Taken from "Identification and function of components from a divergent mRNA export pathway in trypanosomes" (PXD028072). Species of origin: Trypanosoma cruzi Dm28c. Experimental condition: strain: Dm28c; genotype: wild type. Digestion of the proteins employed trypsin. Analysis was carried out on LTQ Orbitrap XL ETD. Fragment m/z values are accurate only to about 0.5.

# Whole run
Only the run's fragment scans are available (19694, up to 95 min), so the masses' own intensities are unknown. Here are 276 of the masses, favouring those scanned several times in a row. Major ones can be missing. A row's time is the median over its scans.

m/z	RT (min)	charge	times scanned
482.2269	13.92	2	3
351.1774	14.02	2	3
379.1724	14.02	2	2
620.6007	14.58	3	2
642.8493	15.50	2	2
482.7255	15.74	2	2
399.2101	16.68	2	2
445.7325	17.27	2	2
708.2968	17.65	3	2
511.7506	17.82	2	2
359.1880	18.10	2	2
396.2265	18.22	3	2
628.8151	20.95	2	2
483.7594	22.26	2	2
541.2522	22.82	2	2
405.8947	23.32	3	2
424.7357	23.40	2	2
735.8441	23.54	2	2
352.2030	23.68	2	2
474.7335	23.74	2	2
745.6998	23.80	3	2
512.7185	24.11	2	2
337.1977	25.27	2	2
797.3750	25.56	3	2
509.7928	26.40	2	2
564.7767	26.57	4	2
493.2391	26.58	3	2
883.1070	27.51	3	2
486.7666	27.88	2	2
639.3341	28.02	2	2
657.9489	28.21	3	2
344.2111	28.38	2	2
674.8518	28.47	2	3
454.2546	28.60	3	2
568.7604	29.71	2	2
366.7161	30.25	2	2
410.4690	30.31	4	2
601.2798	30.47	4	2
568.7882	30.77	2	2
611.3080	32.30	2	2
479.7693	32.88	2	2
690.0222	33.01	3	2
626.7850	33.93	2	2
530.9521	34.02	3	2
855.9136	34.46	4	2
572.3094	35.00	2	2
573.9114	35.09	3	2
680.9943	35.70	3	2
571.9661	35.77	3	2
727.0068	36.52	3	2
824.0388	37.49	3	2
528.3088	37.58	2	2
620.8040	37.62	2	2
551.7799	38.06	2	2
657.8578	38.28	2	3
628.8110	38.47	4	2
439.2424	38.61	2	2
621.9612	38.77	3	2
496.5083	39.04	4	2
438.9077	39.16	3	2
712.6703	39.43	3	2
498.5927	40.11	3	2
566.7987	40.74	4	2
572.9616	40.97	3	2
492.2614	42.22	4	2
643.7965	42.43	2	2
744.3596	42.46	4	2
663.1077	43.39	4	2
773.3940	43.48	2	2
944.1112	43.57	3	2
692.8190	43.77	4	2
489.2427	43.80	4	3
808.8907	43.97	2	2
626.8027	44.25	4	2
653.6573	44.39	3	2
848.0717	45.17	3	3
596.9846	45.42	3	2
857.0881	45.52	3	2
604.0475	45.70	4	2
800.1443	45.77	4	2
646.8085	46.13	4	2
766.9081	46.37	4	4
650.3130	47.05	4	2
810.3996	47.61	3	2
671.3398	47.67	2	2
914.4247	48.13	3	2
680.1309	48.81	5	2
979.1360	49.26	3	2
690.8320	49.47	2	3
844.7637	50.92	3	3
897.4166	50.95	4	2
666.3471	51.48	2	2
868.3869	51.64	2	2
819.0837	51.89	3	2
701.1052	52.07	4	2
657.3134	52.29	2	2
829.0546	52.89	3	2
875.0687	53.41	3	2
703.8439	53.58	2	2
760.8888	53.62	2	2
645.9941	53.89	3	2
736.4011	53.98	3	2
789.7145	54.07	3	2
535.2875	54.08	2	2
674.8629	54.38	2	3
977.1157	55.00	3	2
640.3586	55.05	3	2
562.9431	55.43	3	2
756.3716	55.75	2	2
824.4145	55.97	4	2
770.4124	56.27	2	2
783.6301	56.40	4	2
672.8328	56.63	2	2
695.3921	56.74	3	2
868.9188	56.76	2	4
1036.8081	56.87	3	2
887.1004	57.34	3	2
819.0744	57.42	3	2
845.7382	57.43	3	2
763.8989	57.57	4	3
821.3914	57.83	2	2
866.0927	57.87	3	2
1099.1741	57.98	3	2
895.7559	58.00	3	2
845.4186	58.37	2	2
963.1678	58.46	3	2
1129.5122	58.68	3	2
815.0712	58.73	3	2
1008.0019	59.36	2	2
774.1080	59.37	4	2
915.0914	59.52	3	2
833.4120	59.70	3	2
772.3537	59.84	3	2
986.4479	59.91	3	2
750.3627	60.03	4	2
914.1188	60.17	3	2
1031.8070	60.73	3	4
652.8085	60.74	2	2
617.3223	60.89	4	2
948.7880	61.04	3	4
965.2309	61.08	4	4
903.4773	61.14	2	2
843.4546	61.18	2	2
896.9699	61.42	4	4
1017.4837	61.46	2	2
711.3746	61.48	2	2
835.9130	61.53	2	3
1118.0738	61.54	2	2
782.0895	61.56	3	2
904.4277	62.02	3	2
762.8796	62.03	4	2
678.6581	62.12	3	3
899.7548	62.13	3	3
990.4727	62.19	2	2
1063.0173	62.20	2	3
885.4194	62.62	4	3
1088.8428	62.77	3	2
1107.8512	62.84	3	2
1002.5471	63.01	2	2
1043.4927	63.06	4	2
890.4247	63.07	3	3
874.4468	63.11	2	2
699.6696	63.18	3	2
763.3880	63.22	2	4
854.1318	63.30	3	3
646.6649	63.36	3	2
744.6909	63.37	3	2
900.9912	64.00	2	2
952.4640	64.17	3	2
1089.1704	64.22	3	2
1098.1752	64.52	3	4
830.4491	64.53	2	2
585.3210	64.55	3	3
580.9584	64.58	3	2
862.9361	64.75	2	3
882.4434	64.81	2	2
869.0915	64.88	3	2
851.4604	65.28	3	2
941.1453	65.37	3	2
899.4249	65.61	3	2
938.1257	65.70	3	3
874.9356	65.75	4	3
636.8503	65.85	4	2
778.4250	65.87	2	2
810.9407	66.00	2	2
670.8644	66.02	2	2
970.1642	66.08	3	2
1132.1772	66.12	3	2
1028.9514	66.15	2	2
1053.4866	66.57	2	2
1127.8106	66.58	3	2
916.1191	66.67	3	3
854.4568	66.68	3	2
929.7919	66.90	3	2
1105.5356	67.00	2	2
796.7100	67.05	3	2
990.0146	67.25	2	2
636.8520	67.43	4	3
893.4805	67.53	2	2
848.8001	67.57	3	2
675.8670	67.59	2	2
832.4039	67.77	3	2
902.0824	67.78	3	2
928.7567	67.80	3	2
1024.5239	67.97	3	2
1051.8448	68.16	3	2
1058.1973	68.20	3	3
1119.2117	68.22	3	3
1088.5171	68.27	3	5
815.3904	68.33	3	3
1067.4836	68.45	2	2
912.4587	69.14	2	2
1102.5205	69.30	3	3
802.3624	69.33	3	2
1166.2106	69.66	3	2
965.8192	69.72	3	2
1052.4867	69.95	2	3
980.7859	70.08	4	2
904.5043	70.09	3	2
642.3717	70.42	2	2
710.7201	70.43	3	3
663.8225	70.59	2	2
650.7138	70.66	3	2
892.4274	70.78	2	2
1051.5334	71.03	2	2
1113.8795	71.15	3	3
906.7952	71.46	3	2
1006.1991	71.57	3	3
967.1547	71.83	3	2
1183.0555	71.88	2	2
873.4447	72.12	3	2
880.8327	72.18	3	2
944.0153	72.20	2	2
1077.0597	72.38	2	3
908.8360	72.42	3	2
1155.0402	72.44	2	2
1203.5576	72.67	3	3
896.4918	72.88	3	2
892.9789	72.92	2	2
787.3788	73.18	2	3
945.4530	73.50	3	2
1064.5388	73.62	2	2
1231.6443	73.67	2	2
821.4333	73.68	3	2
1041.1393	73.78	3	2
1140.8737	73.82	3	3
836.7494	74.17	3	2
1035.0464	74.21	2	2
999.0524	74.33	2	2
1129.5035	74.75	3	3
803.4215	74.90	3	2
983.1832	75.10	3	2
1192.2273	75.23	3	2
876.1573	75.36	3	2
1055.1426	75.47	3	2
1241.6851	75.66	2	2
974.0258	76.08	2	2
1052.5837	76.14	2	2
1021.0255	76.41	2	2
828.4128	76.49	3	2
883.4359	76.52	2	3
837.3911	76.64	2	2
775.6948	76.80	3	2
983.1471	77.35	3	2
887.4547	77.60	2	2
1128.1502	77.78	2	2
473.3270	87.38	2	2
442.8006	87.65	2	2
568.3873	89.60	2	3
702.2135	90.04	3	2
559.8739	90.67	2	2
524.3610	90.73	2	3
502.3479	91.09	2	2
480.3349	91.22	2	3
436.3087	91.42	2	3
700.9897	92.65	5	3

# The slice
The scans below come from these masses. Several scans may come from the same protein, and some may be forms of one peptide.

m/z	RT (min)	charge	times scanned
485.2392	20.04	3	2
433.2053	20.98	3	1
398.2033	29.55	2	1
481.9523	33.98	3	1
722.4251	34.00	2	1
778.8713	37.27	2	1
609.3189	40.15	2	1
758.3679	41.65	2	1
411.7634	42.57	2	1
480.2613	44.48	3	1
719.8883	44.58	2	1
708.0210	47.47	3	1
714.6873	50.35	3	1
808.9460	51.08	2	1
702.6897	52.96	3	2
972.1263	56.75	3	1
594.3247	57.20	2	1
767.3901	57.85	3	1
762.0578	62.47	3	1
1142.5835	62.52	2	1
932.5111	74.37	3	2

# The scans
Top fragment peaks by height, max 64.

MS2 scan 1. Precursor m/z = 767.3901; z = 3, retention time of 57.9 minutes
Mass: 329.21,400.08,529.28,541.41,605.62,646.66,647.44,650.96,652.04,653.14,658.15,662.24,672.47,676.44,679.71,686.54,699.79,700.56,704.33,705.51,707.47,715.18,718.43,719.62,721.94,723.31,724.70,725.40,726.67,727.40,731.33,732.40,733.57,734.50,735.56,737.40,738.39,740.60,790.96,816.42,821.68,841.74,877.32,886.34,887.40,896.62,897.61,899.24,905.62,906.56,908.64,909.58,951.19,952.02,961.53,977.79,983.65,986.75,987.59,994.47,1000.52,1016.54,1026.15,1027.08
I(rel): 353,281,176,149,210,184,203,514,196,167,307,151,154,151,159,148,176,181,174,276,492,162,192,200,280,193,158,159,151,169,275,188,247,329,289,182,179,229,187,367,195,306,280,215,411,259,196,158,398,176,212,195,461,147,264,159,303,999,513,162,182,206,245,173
Marked peaks: 329.21 -> y3 +PGR | 400.08 -> y4 +A | 529.28 -> y5 +E | 658.15 -> y6 +E | 816.42 -> y8 +GT | 887.40 -> y9 +A | 1000.52 -> y10 +L | 1016.54 -> b11 | 650.96 -> b14^2 +GNI | 707.47 -> b15^2 +L | 886.34 -> b19^2 | 951.19 -> b20^2 +E | 986.75 -> b21^2 +A
Putative IDs:
* AIAAGADTVM[Oxidation]VGNILAGTEEAPGR [fairly confident, 90%]
Source protein: GMP reductase (GMPR, V5BAV1)

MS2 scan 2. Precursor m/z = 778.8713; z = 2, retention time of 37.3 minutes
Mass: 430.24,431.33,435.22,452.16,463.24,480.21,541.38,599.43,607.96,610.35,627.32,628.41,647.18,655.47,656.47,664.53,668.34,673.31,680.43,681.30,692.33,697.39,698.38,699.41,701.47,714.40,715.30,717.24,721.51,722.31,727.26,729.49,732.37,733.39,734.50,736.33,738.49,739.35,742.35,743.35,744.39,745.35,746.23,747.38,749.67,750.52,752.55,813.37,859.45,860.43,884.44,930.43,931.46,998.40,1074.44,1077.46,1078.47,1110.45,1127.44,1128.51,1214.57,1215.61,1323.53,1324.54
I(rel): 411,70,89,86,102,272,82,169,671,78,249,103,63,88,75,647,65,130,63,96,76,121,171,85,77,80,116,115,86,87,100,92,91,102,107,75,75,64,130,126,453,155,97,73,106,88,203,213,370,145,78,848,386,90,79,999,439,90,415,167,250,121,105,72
Marked peaks: 430.24 -> y4 | 673.31 -> y6 +NE | 744.39 -> y7 +A | 859.45 -> y8 +D | 930.43 -> y9 +A | 1077.46 -> y10 +F | 1214.57 -> y11 +H | 607.96 -> y11^2 | 664.53 -> y12^2 +L | 480.21 -> b4 | 627.32 -> b5 +F | 698.38 -> b6 +A | 813.37 -> b7 +D | 884.44 -> b8 +A | 998.40 -> b9 +N | 1127.44 -> b10 +E | 1323.53 -> b12 +PV | 463.24 -> b4-17 | 610.35 -> b5-17 | 680.43 -> b6-18 | 681.30 -> b6-17 | 1110.45 -> b10-17 | 452.16 -> a4 | 431.33 -> y4+i | 628.41 -> b5+i | 699.41 -> b6+i | 745.35 -> y7+i | 860.43 -> y8+i | 931.46 -> y9+i | 1078.47 -> y10+i | 1128.51 -> b10+i | 1215.61 -> y11+i | 1324.54 -> b12+i
Putative IDs:
* NDLHFADANEPVSK [confident, 99%]
Source protein: GMP reductase (GMPR, V5BAV1)

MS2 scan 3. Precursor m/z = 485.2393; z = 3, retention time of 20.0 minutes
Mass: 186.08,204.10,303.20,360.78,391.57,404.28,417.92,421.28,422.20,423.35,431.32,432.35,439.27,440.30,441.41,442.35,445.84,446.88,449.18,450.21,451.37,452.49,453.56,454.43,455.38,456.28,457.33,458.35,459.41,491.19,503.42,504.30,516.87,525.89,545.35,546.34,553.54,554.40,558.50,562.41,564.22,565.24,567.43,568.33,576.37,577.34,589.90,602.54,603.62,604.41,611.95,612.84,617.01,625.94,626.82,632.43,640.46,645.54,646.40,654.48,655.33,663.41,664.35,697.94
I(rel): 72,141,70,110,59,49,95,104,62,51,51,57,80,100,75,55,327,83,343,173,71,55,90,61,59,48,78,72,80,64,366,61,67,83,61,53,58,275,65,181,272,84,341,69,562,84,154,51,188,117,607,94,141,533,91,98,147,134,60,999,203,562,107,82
Marked peaks: 204.10 -> y2 +GK | 404.28 -> y4 +TV | 491.19 -> y5 +S | 445.84 -> y8^2 +RNE | 503.42 -> y9^2 +D | 449.18 -> b3 +RYE | 564.22 -> b4 +D | 360.78 -> b5^2 +R | 417.92 -> b6^2 +N | 525.89 -> b8^2 +ES | 576.37 -> b9^2 +T | 625.94 -> b10^2 +V | 654.48 -> b11^2 +G | 186.08 -> y2-18 | 421.28 -> a3 | 567.43 -> b9-18^2 or y10^2 | 565.24 -> b4+i
Putative IDs:
* RYEDRNESTVGK [confident, 99%]
Source protein: Flagellum targeting protein kharon1 (TCDM_03483, V5B3K7)

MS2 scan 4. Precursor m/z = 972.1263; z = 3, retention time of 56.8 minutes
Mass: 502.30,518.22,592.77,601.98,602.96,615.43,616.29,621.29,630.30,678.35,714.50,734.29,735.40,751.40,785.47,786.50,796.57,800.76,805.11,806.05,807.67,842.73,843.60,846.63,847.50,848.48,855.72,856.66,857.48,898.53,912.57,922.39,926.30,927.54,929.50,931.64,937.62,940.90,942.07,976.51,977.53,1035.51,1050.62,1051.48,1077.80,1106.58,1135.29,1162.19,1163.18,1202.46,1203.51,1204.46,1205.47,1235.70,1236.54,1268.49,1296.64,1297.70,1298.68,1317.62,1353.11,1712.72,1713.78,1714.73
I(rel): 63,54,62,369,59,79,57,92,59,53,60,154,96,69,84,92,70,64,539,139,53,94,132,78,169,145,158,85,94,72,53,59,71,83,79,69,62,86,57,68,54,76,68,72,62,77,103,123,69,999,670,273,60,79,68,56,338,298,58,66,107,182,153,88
Marked peaks: -
Putative IDs: not identified

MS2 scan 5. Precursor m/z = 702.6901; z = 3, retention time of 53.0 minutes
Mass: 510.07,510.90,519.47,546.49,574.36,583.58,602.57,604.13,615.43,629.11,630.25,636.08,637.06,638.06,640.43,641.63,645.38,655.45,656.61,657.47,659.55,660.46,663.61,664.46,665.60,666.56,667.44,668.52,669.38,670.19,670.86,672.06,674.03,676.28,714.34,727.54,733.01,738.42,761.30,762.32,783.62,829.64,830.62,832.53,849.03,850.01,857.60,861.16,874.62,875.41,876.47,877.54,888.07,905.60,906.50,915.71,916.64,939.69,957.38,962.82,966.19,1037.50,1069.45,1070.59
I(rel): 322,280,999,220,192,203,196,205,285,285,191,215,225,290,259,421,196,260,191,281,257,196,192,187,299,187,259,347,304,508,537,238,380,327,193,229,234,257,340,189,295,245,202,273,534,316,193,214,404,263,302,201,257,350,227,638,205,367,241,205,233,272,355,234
Marked peaks: 738.42 -> y8 | 1037.50 -> y11 +PDS | 519.47 -> y11^2 | 888.07 -> y19^2 | 1069.45 -> b11 | 641.63 -> b13^2 or y7 | 1070.59 -> b11+i
Putative IDs:
* SLMNGPVAADIPDSPPPAAASK [fairly confident, 90%]
Source protein: Flagellum targeting protein kharon1 (TCDM_03483, V5B3K7)

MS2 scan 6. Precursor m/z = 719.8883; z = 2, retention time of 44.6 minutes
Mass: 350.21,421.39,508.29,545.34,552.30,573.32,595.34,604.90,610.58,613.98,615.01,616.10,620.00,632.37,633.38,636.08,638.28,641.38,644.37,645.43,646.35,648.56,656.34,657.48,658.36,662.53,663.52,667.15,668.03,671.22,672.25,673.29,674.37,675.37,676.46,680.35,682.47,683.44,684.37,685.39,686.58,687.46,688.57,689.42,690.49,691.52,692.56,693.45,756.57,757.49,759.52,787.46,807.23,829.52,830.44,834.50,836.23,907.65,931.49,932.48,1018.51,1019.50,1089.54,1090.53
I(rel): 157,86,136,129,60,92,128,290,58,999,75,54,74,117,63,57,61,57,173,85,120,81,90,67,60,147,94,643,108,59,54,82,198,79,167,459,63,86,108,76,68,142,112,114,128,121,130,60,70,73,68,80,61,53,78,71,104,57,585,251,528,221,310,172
Marked peaks: 632.37 -> y6 | 834.50 -> y8 +SD | 931.49 -> y9 +P | 1018.51 -> y10 +S | 1089.54 -> y11 +A | 545.34 -> y11^2 | 613.98 -> y12^2 +H | 350.21 -> b3 +IVH | 421.39 -> b4 +A | 508.29 -> b5 +S | 674.37 -> b7-18 | 633.38 -> y6+i | 932.48 -> y9+i | 1019.50 -> y10+i | 1090.53 -> y11+i
Putative IDs:
* IVHASPSDFLAGPK [confident, 99%]
Source protein: Flagellum targeting protein kharon1 (TCDM_03483, V5B3K7)

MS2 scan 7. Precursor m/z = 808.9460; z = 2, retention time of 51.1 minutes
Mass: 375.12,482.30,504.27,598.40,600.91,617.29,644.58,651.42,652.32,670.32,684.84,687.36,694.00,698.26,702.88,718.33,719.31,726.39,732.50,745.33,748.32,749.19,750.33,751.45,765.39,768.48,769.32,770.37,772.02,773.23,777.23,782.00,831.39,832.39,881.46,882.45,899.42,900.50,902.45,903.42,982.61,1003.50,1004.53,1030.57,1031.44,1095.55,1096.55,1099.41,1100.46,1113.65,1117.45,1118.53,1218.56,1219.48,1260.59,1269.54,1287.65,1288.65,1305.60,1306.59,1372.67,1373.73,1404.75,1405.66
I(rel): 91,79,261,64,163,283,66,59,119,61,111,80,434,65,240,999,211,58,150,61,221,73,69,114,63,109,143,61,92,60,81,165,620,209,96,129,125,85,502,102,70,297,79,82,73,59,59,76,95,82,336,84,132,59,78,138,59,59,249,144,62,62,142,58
Marked peaks: 375.12 -> y3 +EAR | 504.27 -> y4 +E | 617.29 -> y5 +L | 718.33 -> y6 +T | 831.39 -> y7 +I | 902.45 -> y8 +A | 1003.50 -> y9 +T | 1117.45 -> y10 +N | 1218.56 -> y11 +T | 1305.60 -> y12 +S | 1404.75 -> y13 +V | 702.88 -> y13^2 | 899.42 -> b9 | 1113.65 -> b11 +TL | 1100.46 -> y10-17 | 600.91 -> y11-18^2 | 1287.65 -> y12-18 | 1288.65 -> y12-17 | 694.00 -> y13-18^2 | 482.30 -> b5-18 | 698.26 -> b7-17 | 768.48 -> b8-18 | 769.32 -> b8-17 | 881.46 -> b9-18 | 882.45 -> b9-17 | 982.61 -> b10-18 | 1095.55 -> b11-18 | 687.36 -> a7 | 719.31 -> y6+i | 770.37 -> b8-17+i | 832.39 -> y7+i | 900.50 -> b9+i | 903.42 -> y8+i | 1004.53 -> y9+i | 1118.53 -> y10+i | 1219.48 -> y11+i | 1306.59 -> y12+i | 1405.66 -> y13+i
Putative IDs:
* LVVSTNTAITLEEAR [confident, 99%]
Source protein: GMP reductase (GMPR, V5BAV1)

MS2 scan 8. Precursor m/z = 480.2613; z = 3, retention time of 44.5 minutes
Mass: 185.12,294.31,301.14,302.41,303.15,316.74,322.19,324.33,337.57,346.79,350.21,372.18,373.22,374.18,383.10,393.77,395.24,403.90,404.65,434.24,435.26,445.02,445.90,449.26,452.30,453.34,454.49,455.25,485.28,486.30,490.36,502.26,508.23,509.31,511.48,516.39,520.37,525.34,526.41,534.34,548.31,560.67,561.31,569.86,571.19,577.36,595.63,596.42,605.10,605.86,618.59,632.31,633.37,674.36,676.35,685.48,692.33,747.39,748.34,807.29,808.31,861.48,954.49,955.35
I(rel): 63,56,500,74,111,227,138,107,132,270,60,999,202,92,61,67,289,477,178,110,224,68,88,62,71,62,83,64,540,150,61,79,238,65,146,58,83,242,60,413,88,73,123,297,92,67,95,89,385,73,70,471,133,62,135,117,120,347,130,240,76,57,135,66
The same neutral mass as scan 6, in a different charge state and at about the same time. The peaks in common include scan 6's b3, b5 and y6.
Marked peaks: 301.14 -> y3 +GPK | 372.18 -> y4 +A | 485.28 -> y5 +L | 632.31 -> y6 +F | 316.74 -> y6^2 | 747.39 -> y7 +D | 350.21 -> b3 +IVH | 508.23 -> b5 +AS | 303.15 -> b6^2 +P | 692.33 -> b7 +S | 346.79 -> b7^2 | 807.29 -> b8 +D | 954.49 -> b9 +F | 534.34 -> b10^2 +L | 569.86 -> b11^2 +A | 674.36 -> b7-18 | 395.24 -> b8-18^2 | 525.34 -> b10-18^2 | 185.12 -> a2 | 322.19 -> a3 | 373.22 -> y4+i | 486.30 -> y5+i | 509.31 -> b5+i | 633.37 -> y6+i | 748.34 -> y7+i | 808.31 -> b8+i | 955.35 -> b9+i
Putative IDs:
* IVHASPSDFLAGPK [confident, 99%]
Source protein: Flagellum targeting protein kharon1 (TCDM_03483, V5B3K7)

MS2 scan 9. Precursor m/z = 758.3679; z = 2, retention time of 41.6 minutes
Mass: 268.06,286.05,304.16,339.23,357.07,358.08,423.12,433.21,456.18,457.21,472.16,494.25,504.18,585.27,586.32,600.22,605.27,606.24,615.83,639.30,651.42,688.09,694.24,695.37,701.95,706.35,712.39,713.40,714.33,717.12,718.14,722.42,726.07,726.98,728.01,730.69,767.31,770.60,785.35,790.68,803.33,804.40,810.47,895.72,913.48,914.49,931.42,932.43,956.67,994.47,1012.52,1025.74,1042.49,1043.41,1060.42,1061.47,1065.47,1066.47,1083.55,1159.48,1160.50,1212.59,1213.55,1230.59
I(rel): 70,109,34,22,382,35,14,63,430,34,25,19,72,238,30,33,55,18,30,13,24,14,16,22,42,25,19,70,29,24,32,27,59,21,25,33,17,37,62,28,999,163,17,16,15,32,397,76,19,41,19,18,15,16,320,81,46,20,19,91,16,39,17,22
Marked peaks: 304.16 -> y2 +ER | 433.21 -> y3 +E | 504.18 -> y4 +A | 605.27 -> y5 +T | 706.35 -> y6 +T | 803.33 -> y7 +P | 931.42 -> y8 +Q | 1060.42 -> y9 +E | 1159.48 -> y10 +V | 1230.59 -> y11 +A | 615.83 -> y11^2 | 651.42 -> y12^2 +A | 701.95 -> y13^2 +T | 286.05 -> b3 +[Acetyl]-ATA | 357.07 -> b4 +A | 456.18 -> b5 +V | 585.27 -> b6 +E | 713.40 -> b7 +Q | 785.35 -> y7-18 | 268.06 -> b3-18 | 339.23 -> b4-18 | 695.37 -> b7-18 | 994.47 -> b10-18 | 1065.47 -> b11-18 | 358.08 -> b4+i | 457.21 -> b5+i | 586.32 -> b6+i | 606.24 -> y5+i | 714.33 -> b7+i | 804.40 -> y7+i | 932.43 -> y8+i | 1061.47 -> y9+i | 1160.50 -> y10+i
Putative IDs:
* [Acetyl]-ATAAVEQPTTAEER [confident, 99%]
Source protein: Flagellum targeting protein kharon1 (TCDM_03483, V5B3K7)

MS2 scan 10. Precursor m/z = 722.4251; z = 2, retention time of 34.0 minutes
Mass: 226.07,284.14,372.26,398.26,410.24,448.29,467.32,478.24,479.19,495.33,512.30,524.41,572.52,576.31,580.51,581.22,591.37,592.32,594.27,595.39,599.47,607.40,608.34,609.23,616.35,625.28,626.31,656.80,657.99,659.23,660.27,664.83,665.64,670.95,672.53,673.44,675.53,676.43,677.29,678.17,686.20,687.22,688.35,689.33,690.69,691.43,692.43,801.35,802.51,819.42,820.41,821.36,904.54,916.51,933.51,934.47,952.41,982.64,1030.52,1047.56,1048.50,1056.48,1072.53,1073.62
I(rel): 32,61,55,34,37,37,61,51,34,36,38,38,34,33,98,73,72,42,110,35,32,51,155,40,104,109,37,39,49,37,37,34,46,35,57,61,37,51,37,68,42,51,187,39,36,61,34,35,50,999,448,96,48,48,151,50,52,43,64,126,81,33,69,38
Marked peaks: 372.26 -> y3 +PQK | 819.42 -> y7 | 933.51 -> y8 +N | 1047.56 -> y9 +N | 616.35 -> y11^2 +AL | 284.14 -> b3 +VLA | 916.51 -> b9 | 1072.53 -> b10 +R | 1030.52 -> y9-17 | 608.34 -> y5-17 or b6-17 | 625.28 -> y5 or b6 | 820.41 -> y7+i | 934.47 -> y8+i | 1048.50 -> y9+i | 1073.62 -> b10+i
Putative IDs:
* VLALNNPPPRPQK [confident, 99%]
Source protein: Flagellum targeting protein kharon1 (TCDM_03483, V5B3K7)

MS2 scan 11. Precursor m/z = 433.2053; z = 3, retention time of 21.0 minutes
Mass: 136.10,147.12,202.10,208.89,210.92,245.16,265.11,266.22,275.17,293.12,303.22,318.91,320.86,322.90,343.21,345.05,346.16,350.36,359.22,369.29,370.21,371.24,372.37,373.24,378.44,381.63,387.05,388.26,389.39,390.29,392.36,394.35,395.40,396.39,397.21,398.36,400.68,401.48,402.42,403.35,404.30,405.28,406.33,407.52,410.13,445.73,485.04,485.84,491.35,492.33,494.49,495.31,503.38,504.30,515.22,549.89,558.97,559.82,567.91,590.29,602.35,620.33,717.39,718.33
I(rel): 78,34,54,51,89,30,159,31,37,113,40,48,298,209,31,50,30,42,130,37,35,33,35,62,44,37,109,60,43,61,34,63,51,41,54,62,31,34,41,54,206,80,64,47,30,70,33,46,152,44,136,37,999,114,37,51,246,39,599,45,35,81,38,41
Compared with scan 3, the neutral mass is about 156.10 Da lighter. Shared peaks include that scan's y5 and y9^2. Moved by the same mass: scan 3's b3 to 293.12 (b2 here).
Marked peaks: 147.12 -> y1 +K | 303.22 -> y3 +VG | 491.35 -> y5 +ST | 620.33 -> y6 +E | 503.38 -> y9^2 +DRN | 567.91 -> y10^2 +E | 293.12 -> b2 +YE | 494.49 -> y9-18^2 | 558.97 -> y10-18^2 | 265.11 -> a2 | 404.30 -> y4 or b6^2 | 492.33 -> y5+i
Putative IDs:
* YEDRNESTVGK [confident, 99%]
Source protein: Flagellum targeting protein kharon1 (TCDM_03483, V5B3K7)

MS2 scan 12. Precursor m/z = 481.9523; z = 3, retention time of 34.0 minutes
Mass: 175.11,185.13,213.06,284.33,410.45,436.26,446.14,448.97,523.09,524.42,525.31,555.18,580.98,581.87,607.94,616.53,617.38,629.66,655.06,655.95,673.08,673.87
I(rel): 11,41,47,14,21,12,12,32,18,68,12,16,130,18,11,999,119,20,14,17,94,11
Marked peaks: 524.42 -> y9^2 | 580.98 -> y10^2 +L | 616.53 -> y11^2 +A | 673.08 -> y12^2 +L | 448.97 -> y12^3 | 213.06 -> b2 +VL | 185.13 -> a2
Putative IDs:
* VLALNNPPPRPQK [fairly confident, 90%]
Source protein: Flagellum targeting protein kharon1 (TCDM_03483, V5B3K7)

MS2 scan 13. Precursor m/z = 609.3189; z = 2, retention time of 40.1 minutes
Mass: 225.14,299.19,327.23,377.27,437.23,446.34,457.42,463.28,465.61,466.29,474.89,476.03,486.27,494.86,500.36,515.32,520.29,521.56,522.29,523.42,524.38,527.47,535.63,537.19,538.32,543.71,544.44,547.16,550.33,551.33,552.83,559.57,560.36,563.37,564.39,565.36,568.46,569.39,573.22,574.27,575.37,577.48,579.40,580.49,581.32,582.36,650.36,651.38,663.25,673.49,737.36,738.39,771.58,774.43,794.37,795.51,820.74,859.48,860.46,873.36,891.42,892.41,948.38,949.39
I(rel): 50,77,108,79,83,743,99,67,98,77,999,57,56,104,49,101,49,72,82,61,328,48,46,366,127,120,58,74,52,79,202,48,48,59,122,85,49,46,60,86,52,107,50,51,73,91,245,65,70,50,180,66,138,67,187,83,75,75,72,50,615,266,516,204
Marked peaks: 377.27 -> y3 +TTR | 537.19 -> y4 +C[Carbamidomethyl] | 650.36 -> y5 +I | 737.36 -> y6 +S | 794.37 -> y7 +G | 891.42 -> y8 +P | 446.34 -> y8^2 | 948.38 -> y9 +G | 474.89 -> y9^2 | 524.38 -> y10^2 +V | 552.83 -> y11^2 +G | 327.23 -> b4 | 520.29 -> y4-17 | 873.36 -> y8-18 | 437.23 -> y8-18^2 | 515.32 -> y10-18^2 | 543.71 -> y11-18^2 | 463.28 -> b6-18 | 550.33 -> b7-18 | 299.19 -> a4 | 538.32 -> y4+i | 651.38 -> y5+i | 738.39 -> y6+i | 795.51 -> y7+i | 892.41 -> y8+i | 949.39 -> y9+i
Putative IDs:
* IGVGPGSIC[Carbamidomethyl]TTR [confident, 99%]
Source protein: GMP reductase (GMPR, V5BAV1)

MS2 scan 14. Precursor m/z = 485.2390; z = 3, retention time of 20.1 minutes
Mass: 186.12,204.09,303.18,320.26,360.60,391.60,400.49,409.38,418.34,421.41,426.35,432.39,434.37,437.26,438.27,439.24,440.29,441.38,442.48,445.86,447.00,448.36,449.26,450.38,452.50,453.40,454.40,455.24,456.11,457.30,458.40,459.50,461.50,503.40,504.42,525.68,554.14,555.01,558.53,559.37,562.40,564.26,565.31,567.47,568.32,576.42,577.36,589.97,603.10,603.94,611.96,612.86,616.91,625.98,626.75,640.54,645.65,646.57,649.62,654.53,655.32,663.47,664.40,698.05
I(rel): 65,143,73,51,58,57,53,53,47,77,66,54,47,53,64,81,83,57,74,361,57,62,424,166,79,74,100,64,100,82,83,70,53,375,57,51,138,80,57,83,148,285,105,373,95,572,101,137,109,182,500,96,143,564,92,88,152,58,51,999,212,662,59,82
The same precursor as scan 3 and at about the same time. Shared peaks include that scan's b3, b4, b9^2, b10^2, b11^2, y2, y8^2 and y9^2.
Marked peaks: 204.09 -> y2 +GK | 445.86 -> y8^2 | 503.40 -> y9^2 +D | 320.26 -> b2 +RY | 449.26 -> b3 +E | 564.26 -> b4 +D | 576.42 -> b9^2 | 625.98 -> b10^2 +V | 654.53 -> b11^2 +G | 616.91 -> b10-18^2 | 567.47 -> b9-18^2 or y10^2 | 450.38 -> b3+i | 565.31 -> b4+i
Putative IDs:
* RYEDRNESTVGK [confident, 99%]
Source protein: Flagellum targeting protein kharon1 (TCDM_03483, V5B3K7)

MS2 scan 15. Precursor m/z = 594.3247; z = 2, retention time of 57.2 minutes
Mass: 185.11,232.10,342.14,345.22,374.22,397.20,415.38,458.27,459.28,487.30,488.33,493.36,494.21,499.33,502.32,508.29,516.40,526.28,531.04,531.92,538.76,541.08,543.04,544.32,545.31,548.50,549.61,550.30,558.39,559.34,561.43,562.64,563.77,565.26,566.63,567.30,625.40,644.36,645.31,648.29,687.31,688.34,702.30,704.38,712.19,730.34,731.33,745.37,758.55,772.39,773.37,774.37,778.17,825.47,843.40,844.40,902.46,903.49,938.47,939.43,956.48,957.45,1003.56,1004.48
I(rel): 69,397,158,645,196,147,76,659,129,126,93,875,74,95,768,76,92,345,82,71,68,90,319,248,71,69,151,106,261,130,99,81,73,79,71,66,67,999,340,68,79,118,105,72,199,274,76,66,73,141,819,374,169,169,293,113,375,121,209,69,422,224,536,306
Marked peaks: 232.10 -> y2 +GR | 345.22 -> y3 +L | 458.27 -> y4 +I | 644.36 -> y5 +W | 773.37 -> y6 +E | 902.46 -> y7 +E | 1003.56 -> y8 +T | 502.32 -> y8^2 | 185.11 -> b2 +AL | 415.38 -> b4 +TE | 544.32 -> b5 +E | 730.34 -> b6 +W | 843.40 -> b7 +I | 956.48 -> b8 +L | 397.20 -> b4-18 | 526.28 -> b5-18 | 825.47 -> b7-18 | 938.47 -> b8-18 | 702.30 -> a6 | 459.28 -> y4+i | 545.31 -> b5+i | 645.31 -> y5+i | 731.33 -> b6+i | 774.37 -> y6+i | 844.40 -> b7+i | 903.49 -> y7+i | 939.43 -> b8-18+i | 957.45 -> b8+i | 1004.48 -> y8+i
Putative IDs:
* ALTEEWILGR [confident, 99%]
Source protein: Flagellum targeting protein kharon1 (TCDM_03483, V5B3K7)

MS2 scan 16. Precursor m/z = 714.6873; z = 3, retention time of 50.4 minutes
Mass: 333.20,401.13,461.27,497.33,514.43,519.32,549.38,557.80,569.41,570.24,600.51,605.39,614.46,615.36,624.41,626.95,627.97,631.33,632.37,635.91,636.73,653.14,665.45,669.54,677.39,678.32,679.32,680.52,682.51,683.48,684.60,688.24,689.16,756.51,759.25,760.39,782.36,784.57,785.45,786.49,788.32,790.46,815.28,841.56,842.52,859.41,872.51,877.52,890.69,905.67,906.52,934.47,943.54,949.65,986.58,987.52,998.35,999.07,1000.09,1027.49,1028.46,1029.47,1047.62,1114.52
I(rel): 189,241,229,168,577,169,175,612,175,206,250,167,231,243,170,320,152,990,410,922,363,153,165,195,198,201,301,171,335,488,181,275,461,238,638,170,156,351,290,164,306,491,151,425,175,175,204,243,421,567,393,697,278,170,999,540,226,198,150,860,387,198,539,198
Marked peaks: 333.20 -> y2 +WK | 461.27 -> y3 +Q | 631.33 -> y5 +GL | 759.25 -> y6 +Q | 872.51 -> y7 +L | 943.54 -> y8 +A | 665.45 -> y11^2 +QEE | 949.65 -> y16^2 | 600.51 -> b10^2 | 635.91 -> b11^2 +A | 756.51 -> b13^2 +LQ | 841.56 -> b15^2 +GL | 905.67 -> b16^2 +Q | 998.35 -> b17^2 +W | 632.37 -> y5+i | 760.39 -> y6+i
Putative IDs:
* MIMAHQTQEEALQGLQWK [confident, 99%]
Source protein: GMP reductase (GMPR, V5BAV1)

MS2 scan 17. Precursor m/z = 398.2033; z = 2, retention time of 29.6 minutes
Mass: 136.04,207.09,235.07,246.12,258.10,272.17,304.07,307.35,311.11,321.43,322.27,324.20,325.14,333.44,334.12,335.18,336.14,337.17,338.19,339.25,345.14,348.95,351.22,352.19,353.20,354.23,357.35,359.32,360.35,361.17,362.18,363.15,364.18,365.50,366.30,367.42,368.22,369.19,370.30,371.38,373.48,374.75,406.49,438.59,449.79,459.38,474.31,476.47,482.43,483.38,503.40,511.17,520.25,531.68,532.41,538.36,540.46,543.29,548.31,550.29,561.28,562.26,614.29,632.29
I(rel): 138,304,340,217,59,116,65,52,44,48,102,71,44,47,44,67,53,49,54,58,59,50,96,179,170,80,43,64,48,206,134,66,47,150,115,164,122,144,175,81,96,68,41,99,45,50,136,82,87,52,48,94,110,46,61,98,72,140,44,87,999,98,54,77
Marked peaks: 246.12 -> y2 +AR | 361.17 -> y3 +D | 474.31 -> y4 +L | 561.28 -> y5 +S | 632.29 -> y6 +A | 235.07 -> b2 +YA | 322.27 -> b3 +S | 550.29 -> b5 +LD | 543.29 -> y5-18 | 614.29 -> y6-18 | 304.07 -> b3-18 | 207.09 -> a2 | 562.26 -> y5+i
Putative IDs:
* YASLDAR [confident, 99%]
Source protein: GMP reductase (GMPR, V5BAV1)

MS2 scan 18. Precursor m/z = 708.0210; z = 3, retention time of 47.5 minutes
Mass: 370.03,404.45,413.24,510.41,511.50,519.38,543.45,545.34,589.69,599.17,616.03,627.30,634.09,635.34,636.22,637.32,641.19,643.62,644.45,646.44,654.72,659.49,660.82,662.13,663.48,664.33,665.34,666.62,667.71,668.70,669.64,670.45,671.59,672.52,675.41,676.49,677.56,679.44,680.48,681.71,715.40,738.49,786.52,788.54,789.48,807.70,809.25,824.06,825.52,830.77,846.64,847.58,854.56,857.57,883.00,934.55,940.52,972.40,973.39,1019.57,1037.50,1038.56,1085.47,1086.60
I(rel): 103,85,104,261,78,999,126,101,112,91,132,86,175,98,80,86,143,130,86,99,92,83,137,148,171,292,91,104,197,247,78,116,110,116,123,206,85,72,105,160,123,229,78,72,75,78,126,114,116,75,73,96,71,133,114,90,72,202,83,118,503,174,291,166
Compared with scan 5, the neutral mass is about 15.99 Da heavier. Recurring here: scan 5's y8, y11 and y11^2. Shifted by that mass: scan 5's b11 to 1085.47.
Marked peaks: 641.19 -> y7 | 738.49 -> y8 +P | 825.52 -> y9 +S | 940.52 -> y10 +D | 1037.50 -> y11 +P | 519.38 -> y11^2 | 830.77 -> y18^2 | 715.40 -> b7 | 786.52 -> b8 +A | 857.57 -> b9 +A | 972.40 -> b10 +D | 1085.47 -> b11 +I | 543.45 -> b11^2 | 973.39 -> b10+i | 1038.56 -> y11+i | 1086.60 -> b11+i
Putative IDs:
* SLM[Oxidation]NGPVAADIPDSPPPAAASK [confident, 99%]
Source protein: Flagellum targeting protein kharon1 (TCDM_03483, V5B3K7)

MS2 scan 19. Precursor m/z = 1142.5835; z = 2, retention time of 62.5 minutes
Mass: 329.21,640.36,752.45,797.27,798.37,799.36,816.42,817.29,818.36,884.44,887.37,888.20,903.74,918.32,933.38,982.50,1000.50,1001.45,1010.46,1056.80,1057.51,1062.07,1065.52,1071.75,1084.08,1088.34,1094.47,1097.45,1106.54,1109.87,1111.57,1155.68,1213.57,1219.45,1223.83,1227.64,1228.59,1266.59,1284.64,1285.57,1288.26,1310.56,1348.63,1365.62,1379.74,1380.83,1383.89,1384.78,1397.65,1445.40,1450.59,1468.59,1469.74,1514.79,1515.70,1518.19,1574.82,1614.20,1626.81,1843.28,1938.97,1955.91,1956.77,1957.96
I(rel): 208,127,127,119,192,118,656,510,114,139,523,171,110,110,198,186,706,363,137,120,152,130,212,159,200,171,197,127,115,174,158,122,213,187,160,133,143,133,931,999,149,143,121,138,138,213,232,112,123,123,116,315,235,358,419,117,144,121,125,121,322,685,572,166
Compared with scan 1, this peptide measures about 16.00 Da lighter. Recurring here: that scan's y3, y8 and y9.
Marked peaks: 329.21 -> y3 +PGR | 816.42 -> y8 | 887.37 -> y9 +A | 1227.64 -> y12 +NIL | 1284.64 -> y13 +G | 1514.79 -> y15 +MV | 1957.96 -> y20 | 1057.51 -> b12 | 1397.65 -> b15 +NIL | 1468.59 -> b16 +A | 1626.81 -> b18 +GT | 1955.91 -> b21 +EEA | 640.36 -> y6-18 | 1365.62 -> y14-18 | 752.45 -> b9-18 | 884.44 -> b10-17 | 1379.74 -> b15-18 | 1938.97 -> b21-17 | 798.37 -> y8-18 or y16-18^2 | 982.50 -> b11-18 or y10-18 | 1000.50 -> y10 or b11 | 1266.59 -> y13-18 or b14-18 | 888.20 -> y9+i | 1469.74 -> b16+i | 1515.70 -> y15+i | 1956.77 -> b21+i
Putative IDs:
* AIAAGADTVMVGNILAGTEEAPGR [fairly confident, 90%]
Source protein: GMP reductase (GMPR, V5BAV1)

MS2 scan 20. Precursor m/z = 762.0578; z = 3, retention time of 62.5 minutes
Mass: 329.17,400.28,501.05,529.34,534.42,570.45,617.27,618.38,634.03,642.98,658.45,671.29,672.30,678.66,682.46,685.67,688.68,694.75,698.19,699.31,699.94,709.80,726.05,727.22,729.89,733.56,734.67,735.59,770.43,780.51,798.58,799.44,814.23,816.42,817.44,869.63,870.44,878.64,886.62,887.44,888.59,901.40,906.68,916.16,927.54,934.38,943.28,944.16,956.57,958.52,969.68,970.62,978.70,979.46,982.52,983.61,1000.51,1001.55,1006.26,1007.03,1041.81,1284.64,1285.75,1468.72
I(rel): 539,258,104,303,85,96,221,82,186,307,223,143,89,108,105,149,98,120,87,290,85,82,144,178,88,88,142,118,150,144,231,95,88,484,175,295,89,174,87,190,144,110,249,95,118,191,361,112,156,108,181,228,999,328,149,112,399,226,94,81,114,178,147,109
Same neutral mass as scan 19, at another charge and at about the same time. The peaks in common include scan 19's b16, y3, y8 and y9.
Marked peaks: 329.17 -> y3 +PGR | 400.28 -> y4 +A | 658.45 -> y6 +EE | 816.42 -> y8 +GT | 887.44 -> y9 +A | 570.45 -> b7 | 671.29 -> b8 +T | 770.43 -> b9 +V | 901.40 -> b10 +M | 699.31 -> b15^2 | 1468.72 -> b16 +A | 814.23 -> b18^2 +GT | 878.64 -> b19^2 +E | 943.28 -> b20^2 +E | 978.70 -> b21^2 +A | 726.05 -> b16-18^2 | 869.63 -> b19-18^2 | 969.68 -> b21-18^2 | 529.34 -> y5 or b12^2 | 634.03 -> b14-18^2 or y13-18^2 | 642.98 -> y13^2 or b14^2 | 982.52 -> b11-18 or y10-18 | 1000.51 -> y10 or b11 | 1284.64 -> y13 or b14 | 817.44 -> y8+i
Putative IDs:
* AIAAGADTVMVGNILAGTEEAPGR [confident, 99%]
Source protein: GMP reductase (GMPR, V5BAV1)

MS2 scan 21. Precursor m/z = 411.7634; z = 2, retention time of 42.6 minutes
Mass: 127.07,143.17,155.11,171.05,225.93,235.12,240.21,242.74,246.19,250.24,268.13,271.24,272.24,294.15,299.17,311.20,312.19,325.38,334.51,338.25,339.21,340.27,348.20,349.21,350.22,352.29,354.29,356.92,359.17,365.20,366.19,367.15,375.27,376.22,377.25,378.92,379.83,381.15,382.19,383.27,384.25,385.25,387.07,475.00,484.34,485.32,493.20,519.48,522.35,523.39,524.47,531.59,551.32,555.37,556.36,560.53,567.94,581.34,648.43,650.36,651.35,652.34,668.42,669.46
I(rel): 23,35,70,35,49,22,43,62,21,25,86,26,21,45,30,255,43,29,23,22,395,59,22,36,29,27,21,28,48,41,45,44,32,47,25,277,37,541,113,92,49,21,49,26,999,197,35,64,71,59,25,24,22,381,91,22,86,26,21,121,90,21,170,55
Marked peaks: 484.34 -> y4 | 555.37 -> y5 +A | 668.42 -> y6 +L | 155.11 -> b2 +GP | 268.13 -> b3 +L | 339.21 -> b4 +A | 648.43 -> b7 +PIV | 250.24 -> b3-18 | 127.07 -> a2 | 240.21 -> a3 | 311.20 -> a4 | 485.32 -> y4+i | 556.36 -> y5+i | 669.46 -> y6+i
Putative IDs:
* GPLAPIVR [fairly confident, 95%]
Source protein: GMP reductase (GMPR, V5BAV1)

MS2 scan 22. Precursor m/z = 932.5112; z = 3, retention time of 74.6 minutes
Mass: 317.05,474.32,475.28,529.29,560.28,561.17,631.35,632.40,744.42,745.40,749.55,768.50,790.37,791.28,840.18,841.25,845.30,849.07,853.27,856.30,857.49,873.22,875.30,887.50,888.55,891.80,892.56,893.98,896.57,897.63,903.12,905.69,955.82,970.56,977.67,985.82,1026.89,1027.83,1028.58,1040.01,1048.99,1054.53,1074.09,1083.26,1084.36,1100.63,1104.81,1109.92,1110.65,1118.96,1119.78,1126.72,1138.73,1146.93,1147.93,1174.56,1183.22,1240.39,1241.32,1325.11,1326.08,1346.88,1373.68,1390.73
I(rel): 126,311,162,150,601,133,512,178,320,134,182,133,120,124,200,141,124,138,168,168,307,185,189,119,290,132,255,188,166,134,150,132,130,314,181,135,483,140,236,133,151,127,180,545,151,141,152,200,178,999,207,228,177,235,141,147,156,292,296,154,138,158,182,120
Marked peaks: 560.28 -> y6 | 631.35 -> y7 +A | 744.42 -> y8 +L | 857.49 -> y9 +I | 970.56 -> y10 +L | 892.56 -> y19^2 | 849.07 -> b18^2 | 1026.89 -> b21^2 +ELI | 1083.26 -> b22^2 +L | 1118.96 -> b23^2 +A | 1240.39 -> b26^2 +GAD | 1325.11 -> b28^2 +GL | 1074.09 -> b22-18^2 | 561.17 -> y6+i | 632.40 -> y7+i | 745.40 -> y8+i
Putative IDs:
* TNKVDIVAGNIATGEAAAELILAGADGLK [confident, 99%]
Source protein: GMP reductase (GMPR, V5BAV1)

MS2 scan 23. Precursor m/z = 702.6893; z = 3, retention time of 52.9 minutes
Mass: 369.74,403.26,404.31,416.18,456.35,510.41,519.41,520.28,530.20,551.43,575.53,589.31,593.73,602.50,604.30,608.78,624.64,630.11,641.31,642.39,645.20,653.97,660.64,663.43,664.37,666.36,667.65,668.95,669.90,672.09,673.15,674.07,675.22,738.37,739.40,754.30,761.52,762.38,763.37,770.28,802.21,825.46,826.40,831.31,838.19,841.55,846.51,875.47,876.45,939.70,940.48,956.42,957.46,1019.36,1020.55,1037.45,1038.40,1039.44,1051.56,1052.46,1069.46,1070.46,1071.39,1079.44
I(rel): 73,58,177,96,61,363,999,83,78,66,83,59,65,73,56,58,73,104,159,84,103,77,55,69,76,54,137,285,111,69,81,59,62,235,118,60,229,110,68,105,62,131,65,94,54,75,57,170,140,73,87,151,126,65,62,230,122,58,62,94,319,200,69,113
Same precursor as scan 5 and at about the same time. Recurring here: that scan's b11, y8, y11 and y11^2.
Marked peaks: 641.31 -> y7 | 738.37 -> y8 +P | 369.74 -> y8^2 | 825.46 -> y9 +S | 940.48 -> y10 +D | 1037.45 -> y11 +P | 519.41 -> y11^2 | 668.95 -> y14^2 +ADI | 831.31 -> y18^2 | 770.28 -> b8 | 956.42 -> b10 +AD | 1069.46 -> b11 +I | 510.41 -> y11-18^2 | 1052.46 -> b11-17 | 642.39 -> y7+i | 739.40 -> y8+i | 826.40 -> y9+i | 1038.40 -> y11+i | 1070.46 -> b11+i
Putative IDs:
* SLMNGPVAADIPDSPPPAAASK [confident, 99%]
Source protein: Flagellum targeting protein kharon1 (TCDM_03483, V5B3K7)

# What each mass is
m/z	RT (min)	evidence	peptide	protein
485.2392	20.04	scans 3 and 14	RYEDRNESTVGK	Flagellum targeting protein kharon1 (V5B3K7)
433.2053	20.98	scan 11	YEDRNESTVGK	Flagellum targeting protein kharon1 (V5B3K7)
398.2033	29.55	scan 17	YASLDAR	GMPR
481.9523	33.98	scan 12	VLALNNPPPRPQK	Flagellum targeting protein kharon1 (V5B3K7)
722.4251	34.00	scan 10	VLALNNPPPRPQK	Flagellum targeting protein kharon1 (V5B3K7)
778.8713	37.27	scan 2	NDLHFADANEPVSK	GMPR
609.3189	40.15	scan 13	IGVGPGSIC[Carbamidomethyl]TTR	GMPR
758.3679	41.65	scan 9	[Acetyl]-ATAAVEQPTTAEER	Flagellum targeting protein kharon1 (V5B3K7)
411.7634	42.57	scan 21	GPLAPIVR	GMPR
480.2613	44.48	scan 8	IVHASPSDFLAGPK	Flagellum targeting protein kharon1 (V5B3K7)
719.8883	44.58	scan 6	IVHASPSDFLAGPK	Flagellum targeting protein kharon1 (V5B3K7)
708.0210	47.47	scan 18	SLM[Oxidation]NGPVAADIPDSPPPAAASK	Flagellum targeting protein kharon1 (V5B3K7)
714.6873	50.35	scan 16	MIMAHQTQEEALQGLQWK	GMPR
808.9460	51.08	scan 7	LVVSTNTAITLEEAR	GMPR
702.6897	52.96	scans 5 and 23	SLMNGPVAADIPDSPPPAAASK	Flagellum targeting protein kharon1 (V5B3K7)
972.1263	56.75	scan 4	not assigned	-
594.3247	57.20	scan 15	ALTEEWILGR	Flagellum targeting protein kharon1 (V5B3K7)
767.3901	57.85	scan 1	AIAAGADTVM[Oxidation]VGNILAGTEEAPGR	GMPR
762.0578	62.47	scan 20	AIAAGADTVMVGNILAGTEEAPGR	GMPR
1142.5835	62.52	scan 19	AIAAGADTVMVGNILAGTEEAPGR	GMPR
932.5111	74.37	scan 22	TNKVDIVAGNIATGEAAAELILAGADGLK	GMPR

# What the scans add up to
- Scans 1, 2, 7, 13, 16, 17, 19, 20, 21 and 22: 8 peptides of GMP reductase (GMPR, V5BAV1). These scans cover residues 104-121, 148-161, 169-183, 220-226, 281-321, 363-386 and 438-445 of its 491 residues.
- Scans 3, 5, 6, 8, 9, 10, 11, 12, 14, 15, 18 and 23: 7 peptides of Flagellum targeting protein kharon1 (TCDM_03483, V5B3K7). These scans cover residues 2-28, 50-71, 73-86 and 97-118 of its 405 residues.